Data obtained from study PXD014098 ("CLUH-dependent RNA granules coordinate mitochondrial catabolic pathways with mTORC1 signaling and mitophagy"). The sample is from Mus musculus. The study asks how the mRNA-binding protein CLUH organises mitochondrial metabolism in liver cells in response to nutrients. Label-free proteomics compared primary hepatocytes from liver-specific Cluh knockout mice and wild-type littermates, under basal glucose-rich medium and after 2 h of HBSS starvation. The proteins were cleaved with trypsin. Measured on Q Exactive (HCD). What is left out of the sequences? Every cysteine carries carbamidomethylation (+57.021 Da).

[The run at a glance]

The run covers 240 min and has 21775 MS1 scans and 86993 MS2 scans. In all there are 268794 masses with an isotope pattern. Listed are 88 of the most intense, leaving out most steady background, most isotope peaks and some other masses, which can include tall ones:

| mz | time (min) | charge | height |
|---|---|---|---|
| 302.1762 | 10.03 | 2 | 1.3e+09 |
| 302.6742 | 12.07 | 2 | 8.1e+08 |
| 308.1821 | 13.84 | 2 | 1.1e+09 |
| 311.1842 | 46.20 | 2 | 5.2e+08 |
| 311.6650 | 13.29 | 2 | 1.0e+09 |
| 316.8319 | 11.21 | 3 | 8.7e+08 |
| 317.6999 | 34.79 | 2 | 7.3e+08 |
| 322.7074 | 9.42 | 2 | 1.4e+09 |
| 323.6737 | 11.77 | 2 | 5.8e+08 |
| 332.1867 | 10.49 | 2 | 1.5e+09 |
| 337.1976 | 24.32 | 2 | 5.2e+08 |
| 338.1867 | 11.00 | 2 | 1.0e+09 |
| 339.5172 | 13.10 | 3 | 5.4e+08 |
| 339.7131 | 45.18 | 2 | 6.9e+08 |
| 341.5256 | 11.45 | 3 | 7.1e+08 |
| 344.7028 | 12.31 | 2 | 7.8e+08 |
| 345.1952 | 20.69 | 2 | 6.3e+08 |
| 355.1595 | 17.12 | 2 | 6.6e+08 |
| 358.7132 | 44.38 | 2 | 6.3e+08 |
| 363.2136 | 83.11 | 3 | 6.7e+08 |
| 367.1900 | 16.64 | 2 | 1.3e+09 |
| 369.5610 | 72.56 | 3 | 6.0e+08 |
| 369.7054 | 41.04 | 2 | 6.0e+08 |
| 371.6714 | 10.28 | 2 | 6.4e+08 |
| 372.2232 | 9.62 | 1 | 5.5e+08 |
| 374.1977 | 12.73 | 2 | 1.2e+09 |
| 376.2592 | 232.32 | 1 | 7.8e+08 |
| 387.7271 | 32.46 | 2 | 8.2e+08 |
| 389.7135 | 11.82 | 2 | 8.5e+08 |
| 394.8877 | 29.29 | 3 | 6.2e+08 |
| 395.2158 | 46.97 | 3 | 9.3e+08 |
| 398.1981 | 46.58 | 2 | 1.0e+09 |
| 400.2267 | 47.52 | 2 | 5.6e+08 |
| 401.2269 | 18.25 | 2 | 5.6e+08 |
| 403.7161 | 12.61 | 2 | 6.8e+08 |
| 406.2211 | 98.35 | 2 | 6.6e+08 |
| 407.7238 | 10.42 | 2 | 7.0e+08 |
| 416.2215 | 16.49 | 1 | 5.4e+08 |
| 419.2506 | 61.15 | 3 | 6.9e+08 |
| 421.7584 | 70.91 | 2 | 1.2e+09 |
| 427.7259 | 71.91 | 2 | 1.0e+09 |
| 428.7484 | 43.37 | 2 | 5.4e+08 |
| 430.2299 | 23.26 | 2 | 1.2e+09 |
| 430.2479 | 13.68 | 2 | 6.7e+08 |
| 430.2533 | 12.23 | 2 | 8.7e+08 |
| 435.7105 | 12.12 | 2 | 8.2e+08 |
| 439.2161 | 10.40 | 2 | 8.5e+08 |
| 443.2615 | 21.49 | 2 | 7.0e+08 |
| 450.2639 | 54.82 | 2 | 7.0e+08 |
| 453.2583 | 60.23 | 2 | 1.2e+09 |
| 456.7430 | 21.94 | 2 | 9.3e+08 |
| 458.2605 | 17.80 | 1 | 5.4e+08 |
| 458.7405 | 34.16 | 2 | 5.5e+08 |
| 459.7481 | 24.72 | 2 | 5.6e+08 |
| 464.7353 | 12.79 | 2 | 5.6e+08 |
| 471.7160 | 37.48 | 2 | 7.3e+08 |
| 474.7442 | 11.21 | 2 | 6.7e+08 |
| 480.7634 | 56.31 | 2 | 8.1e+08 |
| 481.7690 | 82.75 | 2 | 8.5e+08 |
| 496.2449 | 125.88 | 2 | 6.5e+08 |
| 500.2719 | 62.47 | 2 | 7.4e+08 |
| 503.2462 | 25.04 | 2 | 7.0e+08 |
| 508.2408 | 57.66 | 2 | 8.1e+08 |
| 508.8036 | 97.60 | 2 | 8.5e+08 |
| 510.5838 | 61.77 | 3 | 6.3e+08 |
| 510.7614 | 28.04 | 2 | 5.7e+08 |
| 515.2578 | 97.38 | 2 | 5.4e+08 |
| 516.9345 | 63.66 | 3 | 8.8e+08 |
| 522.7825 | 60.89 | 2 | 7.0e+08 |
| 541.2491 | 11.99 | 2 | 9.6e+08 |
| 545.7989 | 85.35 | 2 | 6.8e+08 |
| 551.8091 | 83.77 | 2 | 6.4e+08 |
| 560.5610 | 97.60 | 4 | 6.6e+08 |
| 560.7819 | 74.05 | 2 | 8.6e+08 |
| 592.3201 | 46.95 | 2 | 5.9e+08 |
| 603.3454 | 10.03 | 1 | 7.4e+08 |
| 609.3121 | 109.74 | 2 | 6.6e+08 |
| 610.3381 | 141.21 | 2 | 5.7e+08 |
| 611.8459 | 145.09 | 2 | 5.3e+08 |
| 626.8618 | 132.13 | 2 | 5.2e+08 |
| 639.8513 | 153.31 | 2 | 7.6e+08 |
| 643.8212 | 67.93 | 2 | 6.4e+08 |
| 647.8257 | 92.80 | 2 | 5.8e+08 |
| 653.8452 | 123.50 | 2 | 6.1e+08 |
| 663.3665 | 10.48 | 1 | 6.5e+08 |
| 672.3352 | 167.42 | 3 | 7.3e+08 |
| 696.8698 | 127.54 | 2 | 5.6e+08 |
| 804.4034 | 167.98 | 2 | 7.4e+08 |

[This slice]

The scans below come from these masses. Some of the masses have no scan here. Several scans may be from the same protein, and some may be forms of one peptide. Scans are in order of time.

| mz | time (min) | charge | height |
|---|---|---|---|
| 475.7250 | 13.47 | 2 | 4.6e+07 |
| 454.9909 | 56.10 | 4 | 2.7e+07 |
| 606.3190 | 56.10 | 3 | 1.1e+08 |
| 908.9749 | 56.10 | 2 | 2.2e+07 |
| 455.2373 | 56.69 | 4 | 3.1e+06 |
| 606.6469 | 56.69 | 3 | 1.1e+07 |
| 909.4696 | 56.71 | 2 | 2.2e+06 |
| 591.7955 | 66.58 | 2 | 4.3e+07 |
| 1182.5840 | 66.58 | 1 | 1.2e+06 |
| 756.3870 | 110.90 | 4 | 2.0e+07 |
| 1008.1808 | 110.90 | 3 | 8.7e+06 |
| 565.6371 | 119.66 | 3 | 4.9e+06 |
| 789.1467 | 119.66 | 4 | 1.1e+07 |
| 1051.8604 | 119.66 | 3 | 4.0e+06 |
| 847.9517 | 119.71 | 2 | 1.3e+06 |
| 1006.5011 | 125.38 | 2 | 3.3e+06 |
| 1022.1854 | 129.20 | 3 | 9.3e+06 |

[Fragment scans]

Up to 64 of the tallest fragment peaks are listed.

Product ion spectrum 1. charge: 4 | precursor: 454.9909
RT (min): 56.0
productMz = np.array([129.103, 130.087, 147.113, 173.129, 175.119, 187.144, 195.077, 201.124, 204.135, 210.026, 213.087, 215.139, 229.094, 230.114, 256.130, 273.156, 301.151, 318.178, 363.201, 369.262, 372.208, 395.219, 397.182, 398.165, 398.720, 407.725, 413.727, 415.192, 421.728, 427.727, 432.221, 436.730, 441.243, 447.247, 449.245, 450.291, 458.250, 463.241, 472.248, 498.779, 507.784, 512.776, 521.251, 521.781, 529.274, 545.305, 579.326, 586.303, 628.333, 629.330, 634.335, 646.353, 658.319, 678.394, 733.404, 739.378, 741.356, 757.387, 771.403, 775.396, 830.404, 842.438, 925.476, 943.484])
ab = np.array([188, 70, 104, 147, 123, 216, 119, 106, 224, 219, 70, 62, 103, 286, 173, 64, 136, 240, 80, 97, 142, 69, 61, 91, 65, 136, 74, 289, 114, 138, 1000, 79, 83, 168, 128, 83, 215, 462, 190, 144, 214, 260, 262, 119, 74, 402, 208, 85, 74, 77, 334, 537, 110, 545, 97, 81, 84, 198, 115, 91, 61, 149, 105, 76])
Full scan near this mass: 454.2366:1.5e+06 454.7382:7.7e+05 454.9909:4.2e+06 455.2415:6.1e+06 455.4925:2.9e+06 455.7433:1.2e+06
Ranking:
- ERKDEIATVETINNGK (very high)
From: 4-trimethylaminobutyraldehyde dehydrogenase (Aldh9a1, Q9JLJ2)
Matched peaks:
mz,ion
129.103,y1-H2O
130.087,y1-NH3
147.113,y1
173.129,internal TV-CO
187.144,internal TI-CO
201.124,internal TV
204.135,y2
215.139,internal TI
229.094,internal NN
273.156,y5++
301.151,y3-NH3
318.178,y3
415.192,y4-NH3
432.221,y4
463.241,b8-H2O++
472.248,b8++
512.776,b9-H2O++
521.781,b9++
529.274,b4
545.305,y5
586.303,b10++
629.330,y6-NH3
646.353,y6
658.319,b5
757.387,y7-H2O
771.403,b6
775.396,y7
842.438,b7
925.476,b8-H2O
943.484,b8

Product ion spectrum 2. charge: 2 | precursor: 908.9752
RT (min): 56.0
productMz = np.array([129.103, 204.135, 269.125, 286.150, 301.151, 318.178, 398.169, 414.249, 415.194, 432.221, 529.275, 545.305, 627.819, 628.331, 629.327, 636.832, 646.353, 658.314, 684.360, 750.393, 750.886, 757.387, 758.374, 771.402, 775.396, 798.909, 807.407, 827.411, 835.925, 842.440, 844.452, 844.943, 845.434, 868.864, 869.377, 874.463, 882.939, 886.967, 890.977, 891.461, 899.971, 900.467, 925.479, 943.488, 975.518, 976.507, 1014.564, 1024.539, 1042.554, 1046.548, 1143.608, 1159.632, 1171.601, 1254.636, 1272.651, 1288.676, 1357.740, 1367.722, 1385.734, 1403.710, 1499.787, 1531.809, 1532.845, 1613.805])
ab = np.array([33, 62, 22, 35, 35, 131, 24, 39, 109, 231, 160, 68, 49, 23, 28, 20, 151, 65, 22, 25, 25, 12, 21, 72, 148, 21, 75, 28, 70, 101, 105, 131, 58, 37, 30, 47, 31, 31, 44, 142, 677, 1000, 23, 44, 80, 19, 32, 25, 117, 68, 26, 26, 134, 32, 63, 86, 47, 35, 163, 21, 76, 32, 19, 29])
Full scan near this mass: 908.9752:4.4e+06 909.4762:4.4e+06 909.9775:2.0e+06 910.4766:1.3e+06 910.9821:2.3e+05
Same neutral mass as scan 1, in a different charge state and at about the same time. Recurring here: that scan's b7, b8, y2, y3, y4, y5, y6 and y7.
Ranking:
- ERKDEIATVETINNGK (very high)
From: 4-trimethylaminobutyraldehyde dehydrogenase (Aldh9a1, Q9JLJ2)
Matched peaks:
mz,ion
129.103,y1-H2O
204.135,y2
269.125,b2-NH3
286.150,b2
301.151,y3-NH3
318.178,y3
414.249,b3
415.194,y4-NH3
432.221,y4
529.275,b4
545.305,y5
627.819,b11-H2O++
629.327,y6-NH3
636.832,b11++
646.353,y6
658.314,b5
684.360,b12-H2O++
750.393,b13++
757.387,y7-H2O
758.374,y7-NH3
771.402,b6
775.396,y7
798.909,b14-NH3++
807.407,b14++
827.411,b15-NH3++
835.925,b15++
842.440,b7
844.452,y15++
874.463,y8
899.971,precursor-H2O++
900.467,precursor-NH3++
925.479,b8-H2O
943.488,b8
975.518,y9
1014.564,a9
1024.539,b9-H2O
1042.554,b9
1046.548,y10
1143.608,a10
1159.632,y11
1171.601,b10
1254.636,b11-H2O
1272.651,b11
1288.676,y12
1357.740,a12
1367.722,b12-H2O
1385.734,b12
1403.710,y13
1499.787,b13
1531.809,y14
1613.805,b14

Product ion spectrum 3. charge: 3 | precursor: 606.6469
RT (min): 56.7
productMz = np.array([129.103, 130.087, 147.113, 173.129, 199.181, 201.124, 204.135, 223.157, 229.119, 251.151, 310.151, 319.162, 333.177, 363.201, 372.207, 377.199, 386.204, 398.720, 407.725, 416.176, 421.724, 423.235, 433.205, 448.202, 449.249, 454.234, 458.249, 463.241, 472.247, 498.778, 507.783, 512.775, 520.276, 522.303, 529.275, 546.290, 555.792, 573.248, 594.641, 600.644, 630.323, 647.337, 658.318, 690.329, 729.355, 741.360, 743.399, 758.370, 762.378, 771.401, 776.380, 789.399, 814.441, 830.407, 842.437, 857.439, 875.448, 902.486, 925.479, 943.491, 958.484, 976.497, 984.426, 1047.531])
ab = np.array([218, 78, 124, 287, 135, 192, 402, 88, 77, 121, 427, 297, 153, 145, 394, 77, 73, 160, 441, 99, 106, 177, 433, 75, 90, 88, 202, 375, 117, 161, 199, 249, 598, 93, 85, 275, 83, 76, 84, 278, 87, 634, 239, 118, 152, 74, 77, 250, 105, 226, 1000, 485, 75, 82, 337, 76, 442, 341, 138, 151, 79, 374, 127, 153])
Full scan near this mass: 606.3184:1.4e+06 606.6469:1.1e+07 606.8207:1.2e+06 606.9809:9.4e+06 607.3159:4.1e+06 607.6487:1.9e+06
Compared with scan 2, this peptide measures about 0.98 Da heavier. Shared peaks include scan 2's b4, b5, b6, b7, b8 and y2. Moved by the same mass: that scan's y3 to 319.162, y4 to 433.205, y5 to 546.290, y6 to 647.337, y7 to 776.380.
Ranking:
- ERKDEIATVETINN[Deamidated]GK (very high)
From: 4-trimethylaminobutyraldehyde dehydrogenase (Aldh9a1, Q9JLJ2)
Matched peaks:
mz,ion
129.103,y1-H2O
130.087,y1-NH3
147.113,y1
173.129,internal TV-CO
201.124,internal TV
204.135,y2
229.119,internal VE
319.162,y3
377.199,b6-H2O++
386.204,b6++
416.176,y4-NH3
421.724,b7++
433.205,y4
463.241,b8-H2O++
472.247,b8++
512.775,b9-H2O++
529.275,b4
546.290,y5
600.644,precursor-H2O+++
630.323,a5
647.337,y6
658.318,b5
758.370,y7-H2O
771.401,b6
776.380,y7
814.441,a7
842.437,b7
857.439,y8-H2O
875.448,y8
925.479,b8-H2O
943.491,b8
958.484,y9-H2O
976.497,y9
1047.531,y10

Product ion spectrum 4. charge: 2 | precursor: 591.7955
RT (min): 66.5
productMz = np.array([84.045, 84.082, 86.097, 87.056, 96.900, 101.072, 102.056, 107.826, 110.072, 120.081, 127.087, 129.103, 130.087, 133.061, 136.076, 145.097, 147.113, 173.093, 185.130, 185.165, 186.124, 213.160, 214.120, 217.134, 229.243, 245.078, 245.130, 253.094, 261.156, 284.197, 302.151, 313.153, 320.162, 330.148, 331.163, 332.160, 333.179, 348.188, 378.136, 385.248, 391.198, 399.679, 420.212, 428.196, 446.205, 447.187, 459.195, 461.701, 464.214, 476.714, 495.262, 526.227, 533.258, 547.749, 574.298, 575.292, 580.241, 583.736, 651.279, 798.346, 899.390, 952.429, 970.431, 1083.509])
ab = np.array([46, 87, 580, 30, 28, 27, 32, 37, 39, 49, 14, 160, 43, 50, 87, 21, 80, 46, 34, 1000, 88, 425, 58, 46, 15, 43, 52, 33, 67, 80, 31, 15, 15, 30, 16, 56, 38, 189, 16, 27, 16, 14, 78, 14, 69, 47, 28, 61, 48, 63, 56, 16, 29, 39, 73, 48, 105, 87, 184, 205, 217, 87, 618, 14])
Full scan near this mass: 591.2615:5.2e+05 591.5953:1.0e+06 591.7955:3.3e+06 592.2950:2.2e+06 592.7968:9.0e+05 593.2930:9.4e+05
Ranking:
- VIATFACSGEK (very high)
From: 4-trimethylaminobutyraldehyde dehydrogenase (Aldh9a1, Q9JLJ2)
Matched peaks:
mz,ion
84.045,Imm-E-H2O
84.082,Imm-K-NH3
86.097,Imm-L/I
102.056,Imm-E
120.081,Imm-F
129.103,y1-H2O
130.087,y1-NH3
145.097,internal AT-CO
147.113,y1
173.093,internal AT
185.130,internal IA
185.165,a2
213.160,b2
284.197,b3
302.151,internal ATF-H2O
320.162,internal ATF
333.179,y3
385.248,b4
391.198,internal ATFA
399.679,y7++
420.212,y4
476.714,y9-H2O++
533.258,y10-H2O++
580.241,y5
651.279,y6
798.346,y7
899.390,y8
952.429,y9-H2O
970.431,y9
1083.509,y10

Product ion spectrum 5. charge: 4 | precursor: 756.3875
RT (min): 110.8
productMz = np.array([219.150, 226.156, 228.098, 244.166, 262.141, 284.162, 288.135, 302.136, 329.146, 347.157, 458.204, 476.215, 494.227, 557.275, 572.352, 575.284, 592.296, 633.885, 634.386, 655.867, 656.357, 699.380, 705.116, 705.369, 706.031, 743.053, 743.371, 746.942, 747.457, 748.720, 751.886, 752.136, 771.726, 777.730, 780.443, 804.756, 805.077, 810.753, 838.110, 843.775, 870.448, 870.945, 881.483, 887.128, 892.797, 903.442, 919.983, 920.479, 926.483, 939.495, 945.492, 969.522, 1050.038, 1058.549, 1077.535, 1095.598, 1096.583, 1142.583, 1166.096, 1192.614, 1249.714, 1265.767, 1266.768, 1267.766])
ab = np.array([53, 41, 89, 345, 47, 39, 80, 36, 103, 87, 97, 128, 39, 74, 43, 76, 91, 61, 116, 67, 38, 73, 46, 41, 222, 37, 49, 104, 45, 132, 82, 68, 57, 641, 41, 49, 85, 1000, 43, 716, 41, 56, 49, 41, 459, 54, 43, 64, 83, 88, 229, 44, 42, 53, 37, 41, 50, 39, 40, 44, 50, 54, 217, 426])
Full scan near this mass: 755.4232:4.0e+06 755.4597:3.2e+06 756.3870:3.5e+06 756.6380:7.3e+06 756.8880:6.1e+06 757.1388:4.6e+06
Ranking:
- STGTFVVSQPLNYRGGARVEPVDASGTEK (high)
From: 4-trimethylaminobutyraldehyde dehydrogenase (Aldh9a1, Q9JLJ2)
Matched peaks:
mz,ion
228.098,b3-H2O
288.135,y6-NH3++
329.146,b4-H2O
347.157,b4
476.215,b5-H2O
494.227,b5
557.275,y11-H2O++
575.284,b6-H2O
592.296,y6
706.031,y20+++
748.720,y21+++
751.886,precursor-H2O++++
752.136,precursor-NH3++++
777.730,y22+++
810.753,y23+++
843.775,y24+++
892.797,y25+++
903.442,y9
926.483,y26+++
945.492,y27+++
1050.038,y20-NH3++
1058.549,y20++
1166.096,y22++

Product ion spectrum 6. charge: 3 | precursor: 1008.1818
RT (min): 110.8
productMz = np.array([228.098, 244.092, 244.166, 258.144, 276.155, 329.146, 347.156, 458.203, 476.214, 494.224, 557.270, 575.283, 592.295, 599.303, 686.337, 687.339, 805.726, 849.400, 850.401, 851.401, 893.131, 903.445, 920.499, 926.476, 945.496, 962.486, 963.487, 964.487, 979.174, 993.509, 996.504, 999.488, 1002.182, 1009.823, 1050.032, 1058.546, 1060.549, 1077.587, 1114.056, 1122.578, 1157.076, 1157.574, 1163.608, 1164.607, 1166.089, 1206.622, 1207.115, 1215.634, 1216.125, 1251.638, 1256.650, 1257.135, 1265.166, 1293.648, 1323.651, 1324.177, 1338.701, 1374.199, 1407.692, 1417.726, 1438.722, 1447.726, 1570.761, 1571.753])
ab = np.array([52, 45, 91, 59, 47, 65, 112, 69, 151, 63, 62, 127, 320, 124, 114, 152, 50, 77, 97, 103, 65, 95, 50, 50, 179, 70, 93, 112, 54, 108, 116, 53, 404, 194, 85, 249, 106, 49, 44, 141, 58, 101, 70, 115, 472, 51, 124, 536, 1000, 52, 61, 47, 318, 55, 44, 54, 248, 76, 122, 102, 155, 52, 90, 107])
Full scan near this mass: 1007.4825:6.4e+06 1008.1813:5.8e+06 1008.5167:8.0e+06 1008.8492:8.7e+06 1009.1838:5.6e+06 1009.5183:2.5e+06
Same neutral mass as scan 5, in a different charge state and at about the same time. Recurring here: that scan's b4, b5, y6, y9, y20++, y22++ and y26+++.
Ranking:
- STGTFVVSQPLNYRGGARVEPVDASGTEK (high)
From: 4-trimethylaminobutyraldehyde dehydrogenase (Aldh9a1, Q9JLJ2)
Matched peaks:
mz,ion
228.098,b3-H2O
258.144,y2-H2O
276.155,y2
329.146,b4-H2O
347.156,b4
476.214,b5-H2O
494.224,b5
557.270,y11-H2O++
575.283,b6-H2O
592.295,y6
903.445,y9
926.476,y26+++
979.174,y28+++
1002.182,precursor-H2O+++
1050.032,y20-NH3++
1058.546,y20++
1060.549,b20++
1114.056,y21-NH3++
1122.578,y21++
1157.076,y22-H2O++
1157.574,y22-NH3++
1166.089,y22++
1206.622,y23-H2O++
1207.115,b23-H2O++
1215.634,y23++
1216.125,b23++
1251.638,b24++
1256.650,y24-NH3++
1265.166,y24++
1323.651,b26++
1338.701,y25++
1374.199,b27++
1417.726,y27++
1438.722,b28++

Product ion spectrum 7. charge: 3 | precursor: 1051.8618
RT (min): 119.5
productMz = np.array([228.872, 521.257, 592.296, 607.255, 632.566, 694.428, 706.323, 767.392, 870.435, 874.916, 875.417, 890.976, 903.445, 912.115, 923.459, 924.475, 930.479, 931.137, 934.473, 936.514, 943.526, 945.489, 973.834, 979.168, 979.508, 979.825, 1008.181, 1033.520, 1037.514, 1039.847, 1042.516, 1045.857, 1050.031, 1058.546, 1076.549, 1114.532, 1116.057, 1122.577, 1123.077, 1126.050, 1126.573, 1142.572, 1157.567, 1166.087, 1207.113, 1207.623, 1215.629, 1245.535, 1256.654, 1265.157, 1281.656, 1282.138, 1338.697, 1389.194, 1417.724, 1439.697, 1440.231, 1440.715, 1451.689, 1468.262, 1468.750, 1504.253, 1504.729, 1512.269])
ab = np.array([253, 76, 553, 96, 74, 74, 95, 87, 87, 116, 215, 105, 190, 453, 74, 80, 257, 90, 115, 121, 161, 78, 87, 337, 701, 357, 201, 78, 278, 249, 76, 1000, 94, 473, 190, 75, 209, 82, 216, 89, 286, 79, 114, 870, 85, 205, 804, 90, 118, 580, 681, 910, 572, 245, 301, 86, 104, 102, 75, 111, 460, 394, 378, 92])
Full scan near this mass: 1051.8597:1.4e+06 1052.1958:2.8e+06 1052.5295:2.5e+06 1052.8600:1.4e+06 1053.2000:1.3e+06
Compared with scan 6, this peptide measures about 131.04 Da heavier. Shared peaks include scan 6's y20++, y21++, y22++, y23++, y24++, y25++, y27++ and y28+++. Shifted by that mass, divided by the ion's charge: scan 6's b20++ to 1126.050 (b21++ here), b23++ to 1281.656 (b24++ here), b26++ to 1389.194 (b27++ here), b27++ to 1439.697 (b28++ here), b28++ to 1504.253 (b29++ here).
Ranking:
- MSTGTFVVSQPLNYRGGARVEPVDASGTEK (high)
From: 4-trimethylaminobutyraldehyde dehydrogenase (Aldh9a1, Q9JLJ2)
Matched peaks:
mz,ion
521.257,y5
592.296,y6
607.255,b6-H2O
706.323,b7-H2O
903.445,y9
945.489,y27+++
979.168,y28+++
979.508,y28+++ M+1
1008.181,y29+++
1045.857,precursor-H2O+++
1050.031,y20-NH3++
1058.546,y20++
1114.532,y11-NH3
1122.577,y21++
1123.077,y21++ M+1
1126.050,b21++
1157.567,y22-NH3++
1166.087,y22++
1207.113,y23-NH3++
1207.623,y23-NH3++ M+1
1215.629,y23++
1256.654,y24-NH3++
1265.157,y24++
1281.656,b24++
1338.697,y25++
1389.194,b27++
1417.724,y27++
1439.697,b28++
1468.262,y28++
1504.253,b29++

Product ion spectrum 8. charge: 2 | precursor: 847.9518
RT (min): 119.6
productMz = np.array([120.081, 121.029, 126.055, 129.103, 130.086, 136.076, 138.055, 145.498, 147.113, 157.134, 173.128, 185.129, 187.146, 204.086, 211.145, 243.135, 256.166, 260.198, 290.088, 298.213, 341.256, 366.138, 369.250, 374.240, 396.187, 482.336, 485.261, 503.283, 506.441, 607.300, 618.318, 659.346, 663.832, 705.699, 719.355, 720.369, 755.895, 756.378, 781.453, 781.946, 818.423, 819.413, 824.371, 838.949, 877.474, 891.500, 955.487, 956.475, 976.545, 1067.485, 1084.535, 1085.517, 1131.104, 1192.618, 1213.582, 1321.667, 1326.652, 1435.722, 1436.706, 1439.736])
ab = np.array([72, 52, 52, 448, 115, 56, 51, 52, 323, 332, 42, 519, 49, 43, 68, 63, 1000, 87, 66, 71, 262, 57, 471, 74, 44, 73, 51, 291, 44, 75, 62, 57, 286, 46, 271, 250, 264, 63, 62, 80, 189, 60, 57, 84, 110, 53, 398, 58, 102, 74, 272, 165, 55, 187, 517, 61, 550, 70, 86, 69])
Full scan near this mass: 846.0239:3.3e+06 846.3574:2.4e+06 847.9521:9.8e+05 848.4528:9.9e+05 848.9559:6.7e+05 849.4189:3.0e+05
Ranking:
- ALAILEEHVTDENLK (very high)
From: Oxidoreductase-like domain-containing protein 1 (Oxld1, Q9CR10)
Matched peaks:
mz,ion
129.103,y1-H2O
130.086,y1-NH3
147.113,y1
157.134,a2
185.129,b2
243.135,internal LE
256.166,b3
260.198,y2
298.213,internal LAI
341.256,a4
369.250,b4
374.240,y3
482.336,b5
485.261,internal ILEE
503.283,y4
607.300,y10++
618.318,y5
663.832,y11++
719.355,y6
720.369,y12++
755.895,y13++
818.423,y7
838.949,precursor-H2O++
877.474,b8
955.487,y8
976.545,b9
1067.485,y9-NH3
1084.535,y9
1192.618,b11
1213.582,y10
1321.667,b12
1326.652,y11
1435.722,b13
1439.736,y12

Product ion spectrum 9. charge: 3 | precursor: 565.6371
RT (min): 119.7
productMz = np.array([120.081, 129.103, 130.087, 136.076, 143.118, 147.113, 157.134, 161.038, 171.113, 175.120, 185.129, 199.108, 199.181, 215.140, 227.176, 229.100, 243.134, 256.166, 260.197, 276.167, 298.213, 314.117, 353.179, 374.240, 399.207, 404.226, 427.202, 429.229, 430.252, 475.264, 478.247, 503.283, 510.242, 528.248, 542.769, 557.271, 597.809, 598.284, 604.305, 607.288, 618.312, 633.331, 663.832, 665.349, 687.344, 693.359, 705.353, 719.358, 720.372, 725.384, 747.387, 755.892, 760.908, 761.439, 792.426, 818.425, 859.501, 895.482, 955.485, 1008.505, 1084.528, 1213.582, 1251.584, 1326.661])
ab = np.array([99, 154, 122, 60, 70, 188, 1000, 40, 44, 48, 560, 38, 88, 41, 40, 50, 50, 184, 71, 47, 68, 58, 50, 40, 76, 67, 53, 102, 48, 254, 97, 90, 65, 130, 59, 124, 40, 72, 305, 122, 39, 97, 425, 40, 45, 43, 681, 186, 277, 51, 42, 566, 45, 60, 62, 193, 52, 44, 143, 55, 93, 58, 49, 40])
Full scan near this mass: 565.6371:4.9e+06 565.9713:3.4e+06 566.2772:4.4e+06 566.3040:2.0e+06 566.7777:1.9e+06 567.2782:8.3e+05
The same neutral mass as scan 8, in a different charge state and at about the same time. Recurring here: that scan's y8, y9, y10, y10++, y11, y11++, y12++ and y13++.
Ranking:
- ALAILEEHVTDENLK (very high)
From: Oxidoreductase-like domain-containing protein 1 (Oxld1, Q9CR10)
Matched peaks:
mz,ion
129.103,y1-H2O
130.087,y1-NH3
147.113,y1
157.134,a2
185.129,b2
199.181,internal IL-CO
215.140,internal LE-CO
227.176,internal IL
243.134,internal LE
256.166,b3
260.197,y2
298.213,internal LAI
374.240,y3
478.247,y8++
503.283,y4
542.769,y9++
598.284,y10-H2O++
607.288,y10++
618.312,y5
663.832,y11++
719.358,y6
720.372,y12++
755.892,y13++
818.425,y7
955.485,y8
1084.528,y9
1213.582,y10
1326.661,y11

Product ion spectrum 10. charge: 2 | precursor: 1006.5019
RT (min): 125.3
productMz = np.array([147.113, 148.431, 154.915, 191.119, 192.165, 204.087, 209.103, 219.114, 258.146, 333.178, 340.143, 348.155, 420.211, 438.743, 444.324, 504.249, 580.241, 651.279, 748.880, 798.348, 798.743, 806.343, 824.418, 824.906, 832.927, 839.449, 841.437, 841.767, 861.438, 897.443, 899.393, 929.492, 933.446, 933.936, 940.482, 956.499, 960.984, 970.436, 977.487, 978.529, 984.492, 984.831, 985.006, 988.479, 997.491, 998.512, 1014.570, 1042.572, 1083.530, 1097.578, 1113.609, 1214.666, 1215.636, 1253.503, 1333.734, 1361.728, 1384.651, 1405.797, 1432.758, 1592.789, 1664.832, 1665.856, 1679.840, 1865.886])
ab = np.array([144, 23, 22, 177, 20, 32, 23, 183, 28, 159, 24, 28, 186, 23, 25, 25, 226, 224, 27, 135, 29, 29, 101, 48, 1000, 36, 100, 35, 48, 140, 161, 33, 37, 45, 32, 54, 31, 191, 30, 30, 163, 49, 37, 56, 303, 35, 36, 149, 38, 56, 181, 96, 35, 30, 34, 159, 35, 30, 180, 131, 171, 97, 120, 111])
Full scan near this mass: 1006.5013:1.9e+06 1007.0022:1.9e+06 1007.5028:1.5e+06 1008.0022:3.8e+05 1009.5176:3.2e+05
Against scan 4, the neutral mass is about 829.41 Da heavier. The peaks in common include scan 4's y3, y4, y5, y6, y7, y8, y9 and y10. Moved by the same mass: that scan's b2 to 1042.572 (b10 here), b3 to 1113.609 (b11 here), b4 to 1214.666 (b12 here).
Ranking:
- AFEPATGRVIATFACSGEK (very high)
From: 4-trimethylaminobutyraldehyde dehydrogenase (Aldh9a1, Q9JLJ2)
Matched peaks:
mz,ion
147.113,y1
191.119,a2
219.114,b2
258.146,y2-H2O
333.178,y3
348.155,b3
420.211,y4
580.241,y5
651.279,y6
748.880,y14++
798.348,y7
824.418,y16-NH3++
832.927,y16++
897.443,y17++
899.393,y8
929.492,b9
933.446,b18++
970.436,y9
997.491,precursor-H2O++
1014.570,a10
1042.572,b10
1083.530,y10
1113.609,b11
1214.666,b12
1333.734,a13
1361.728,b13
1432.758,b14
1592.789,b15
1664.832,y16
1679.840,b16
1865.886,b18

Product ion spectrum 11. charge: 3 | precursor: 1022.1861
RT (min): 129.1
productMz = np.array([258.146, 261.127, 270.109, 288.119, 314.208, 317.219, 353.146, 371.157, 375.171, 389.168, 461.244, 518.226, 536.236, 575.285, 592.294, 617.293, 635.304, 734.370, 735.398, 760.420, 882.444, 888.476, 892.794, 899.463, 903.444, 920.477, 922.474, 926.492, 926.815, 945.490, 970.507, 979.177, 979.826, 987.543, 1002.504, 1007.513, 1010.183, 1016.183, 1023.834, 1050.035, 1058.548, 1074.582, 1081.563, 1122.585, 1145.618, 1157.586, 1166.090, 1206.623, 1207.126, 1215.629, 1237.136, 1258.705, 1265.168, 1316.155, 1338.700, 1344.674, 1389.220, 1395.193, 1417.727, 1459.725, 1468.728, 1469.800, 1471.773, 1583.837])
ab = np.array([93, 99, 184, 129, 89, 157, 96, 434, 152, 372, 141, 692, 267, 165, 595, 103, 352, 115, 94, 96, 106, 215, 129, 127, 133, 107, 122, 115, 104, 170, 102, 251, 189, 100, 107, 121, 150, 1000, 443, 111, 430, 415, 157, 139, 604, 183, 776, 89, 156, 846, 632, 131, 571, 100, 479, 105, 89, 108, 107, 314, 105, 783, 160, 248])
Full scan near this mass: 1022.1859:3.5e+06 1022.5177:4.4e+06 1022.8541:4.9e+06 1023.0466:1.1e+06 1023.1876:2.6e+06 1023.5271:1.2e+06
Relative to scan 6, the neutral mass is about 42.01 Da heavier. The peaks in common include scan 6's y20++, y21++, y22++, y23++, y24++, y25++, y27++ and y28+++. Moved by the same mass, divided by the ion's charge: that scan's b4 to 389.168, b5 to 536.236, b20++ to 1081.563, b23++ to 1237.136, b26++ to 1344.674.
Ranking:
- [Acetyl]-STGTFVVSQPLNYRGGARVEPVDASGTEK (very high)
From: 4-trimethylaminobutyraldehyde dehydrogenase (Aldh9a1, Q9JLJ2)
Matched peaks:
mz,ion
258.146,y2-H2O
261.127,y5++
270.109,b3-H2O
288.119,b3
371.157,b4-H2O
389.168,b4
518.226,b5-H2O
536.236,b5
592.294,y6
617.293,b6-H2O
635.304,b6
734.370,b7
903.444,y9
945.490,y27+++
979.177,y28+++
1016.183,precursor-H2O+++
1050.035,y20-NH3++
1058.548,y20++
1081.563,b20++
1122.585,y21++
1157.586,y22-NH3++
1166.090,y22++
1206.623,y23-H2O++
1207.126,y23-NH3++
1215.629,y23++
1237.136,b23++
1265.168,y24++
1316.155,b25++
1338.700,y25++
1344.674,b26++
1389.220,y26++
1395.193,b27++
1417.727,y27++
1459.725,b28++
Probably mixed in: TVLM[Oxidation]NPNIASVQTNEVGLK [z=2] - b3 314.208, y3 317.219, b4 461.244, b5 575.285, y7 760.420, y8 888.476, b8 899.463, b9 970.507, y9 987.543, y10 1074.582, y11 1145.618, y12 1258.705, y14 1469.800, y15 1583.837

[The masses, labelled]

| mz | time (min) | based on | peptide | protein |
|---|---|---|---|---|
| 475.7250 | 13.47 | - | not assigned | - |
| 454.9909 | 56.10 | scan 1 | ERKDEIATVETINNGK | Aldh9a1 |
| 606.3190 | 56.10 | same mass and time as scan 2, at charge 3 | ERKDEIATVETINNGK | Aldh9a1 |
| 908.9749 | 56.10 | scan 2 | ERKDEIATVETINNGK | Aldh9a1 |
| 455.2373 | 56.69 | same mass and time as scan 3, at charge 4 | ERKDEIATVETINN[Deamidated]GK | Aldh9a1 |
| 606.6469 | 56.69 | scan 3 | ERKDEIATVETINN[Deamidated]GK | Aldh9a1 |
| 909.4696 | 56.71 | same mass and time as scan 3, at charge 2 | ERKDEIATVETINN[Deamidated]GK | Aldh9a1 |
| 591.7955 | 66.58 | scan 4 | VIATFACSGEK | Aldh9a1 |
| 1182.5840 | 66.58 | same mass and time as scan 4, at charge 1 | VIATFACSGEK | Aldh9a1 |
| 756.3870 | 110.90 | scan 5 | STGTFVVSQPLNYRGGARVEPVDASGTEK | Aldh9a1 |
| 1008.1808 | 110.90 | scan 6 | STGTFVVSQPLNYRGGARVEPVDASGTEK | Aldh9a1 |
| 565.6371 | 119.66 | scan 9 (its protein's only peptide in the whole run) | ALAILEEHVTDENLK | Oxld1 (rests on one peptide) |
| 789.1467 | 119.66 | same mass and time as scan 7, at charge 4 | MSTGTFVVSQPLNYRGGARVEPVDASGTEK | Aldh9a1 |
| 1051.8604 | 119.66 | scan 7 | MSTGTFVVSQPLNYRGGARVEPVDASGTEK | Aldh9a1 |
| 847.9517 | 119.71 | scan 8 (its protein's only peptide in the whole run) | ALAILEEHVTDENLK | Oxld1 (rests on one peptide) |
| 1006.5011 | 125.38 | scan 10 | AFEPATGRVIATFACSGEK | Aldh9a1 |
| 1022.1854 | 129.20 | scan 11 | [Acetyl]-STGTFVVSQPLNYRGGARVEPVDASGTEK | Aldh9a1 |

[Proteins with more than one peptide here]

- Scans 1, 2, 3, 4, 5, 6, 7, 10 and 11: 5 peptides of 4-trimethylaminobutyraldehyde dehydrogenase (Aldh9a1, Q9JLJ2). These scans cover residues 1-49 and 86-101 of its 494 residues.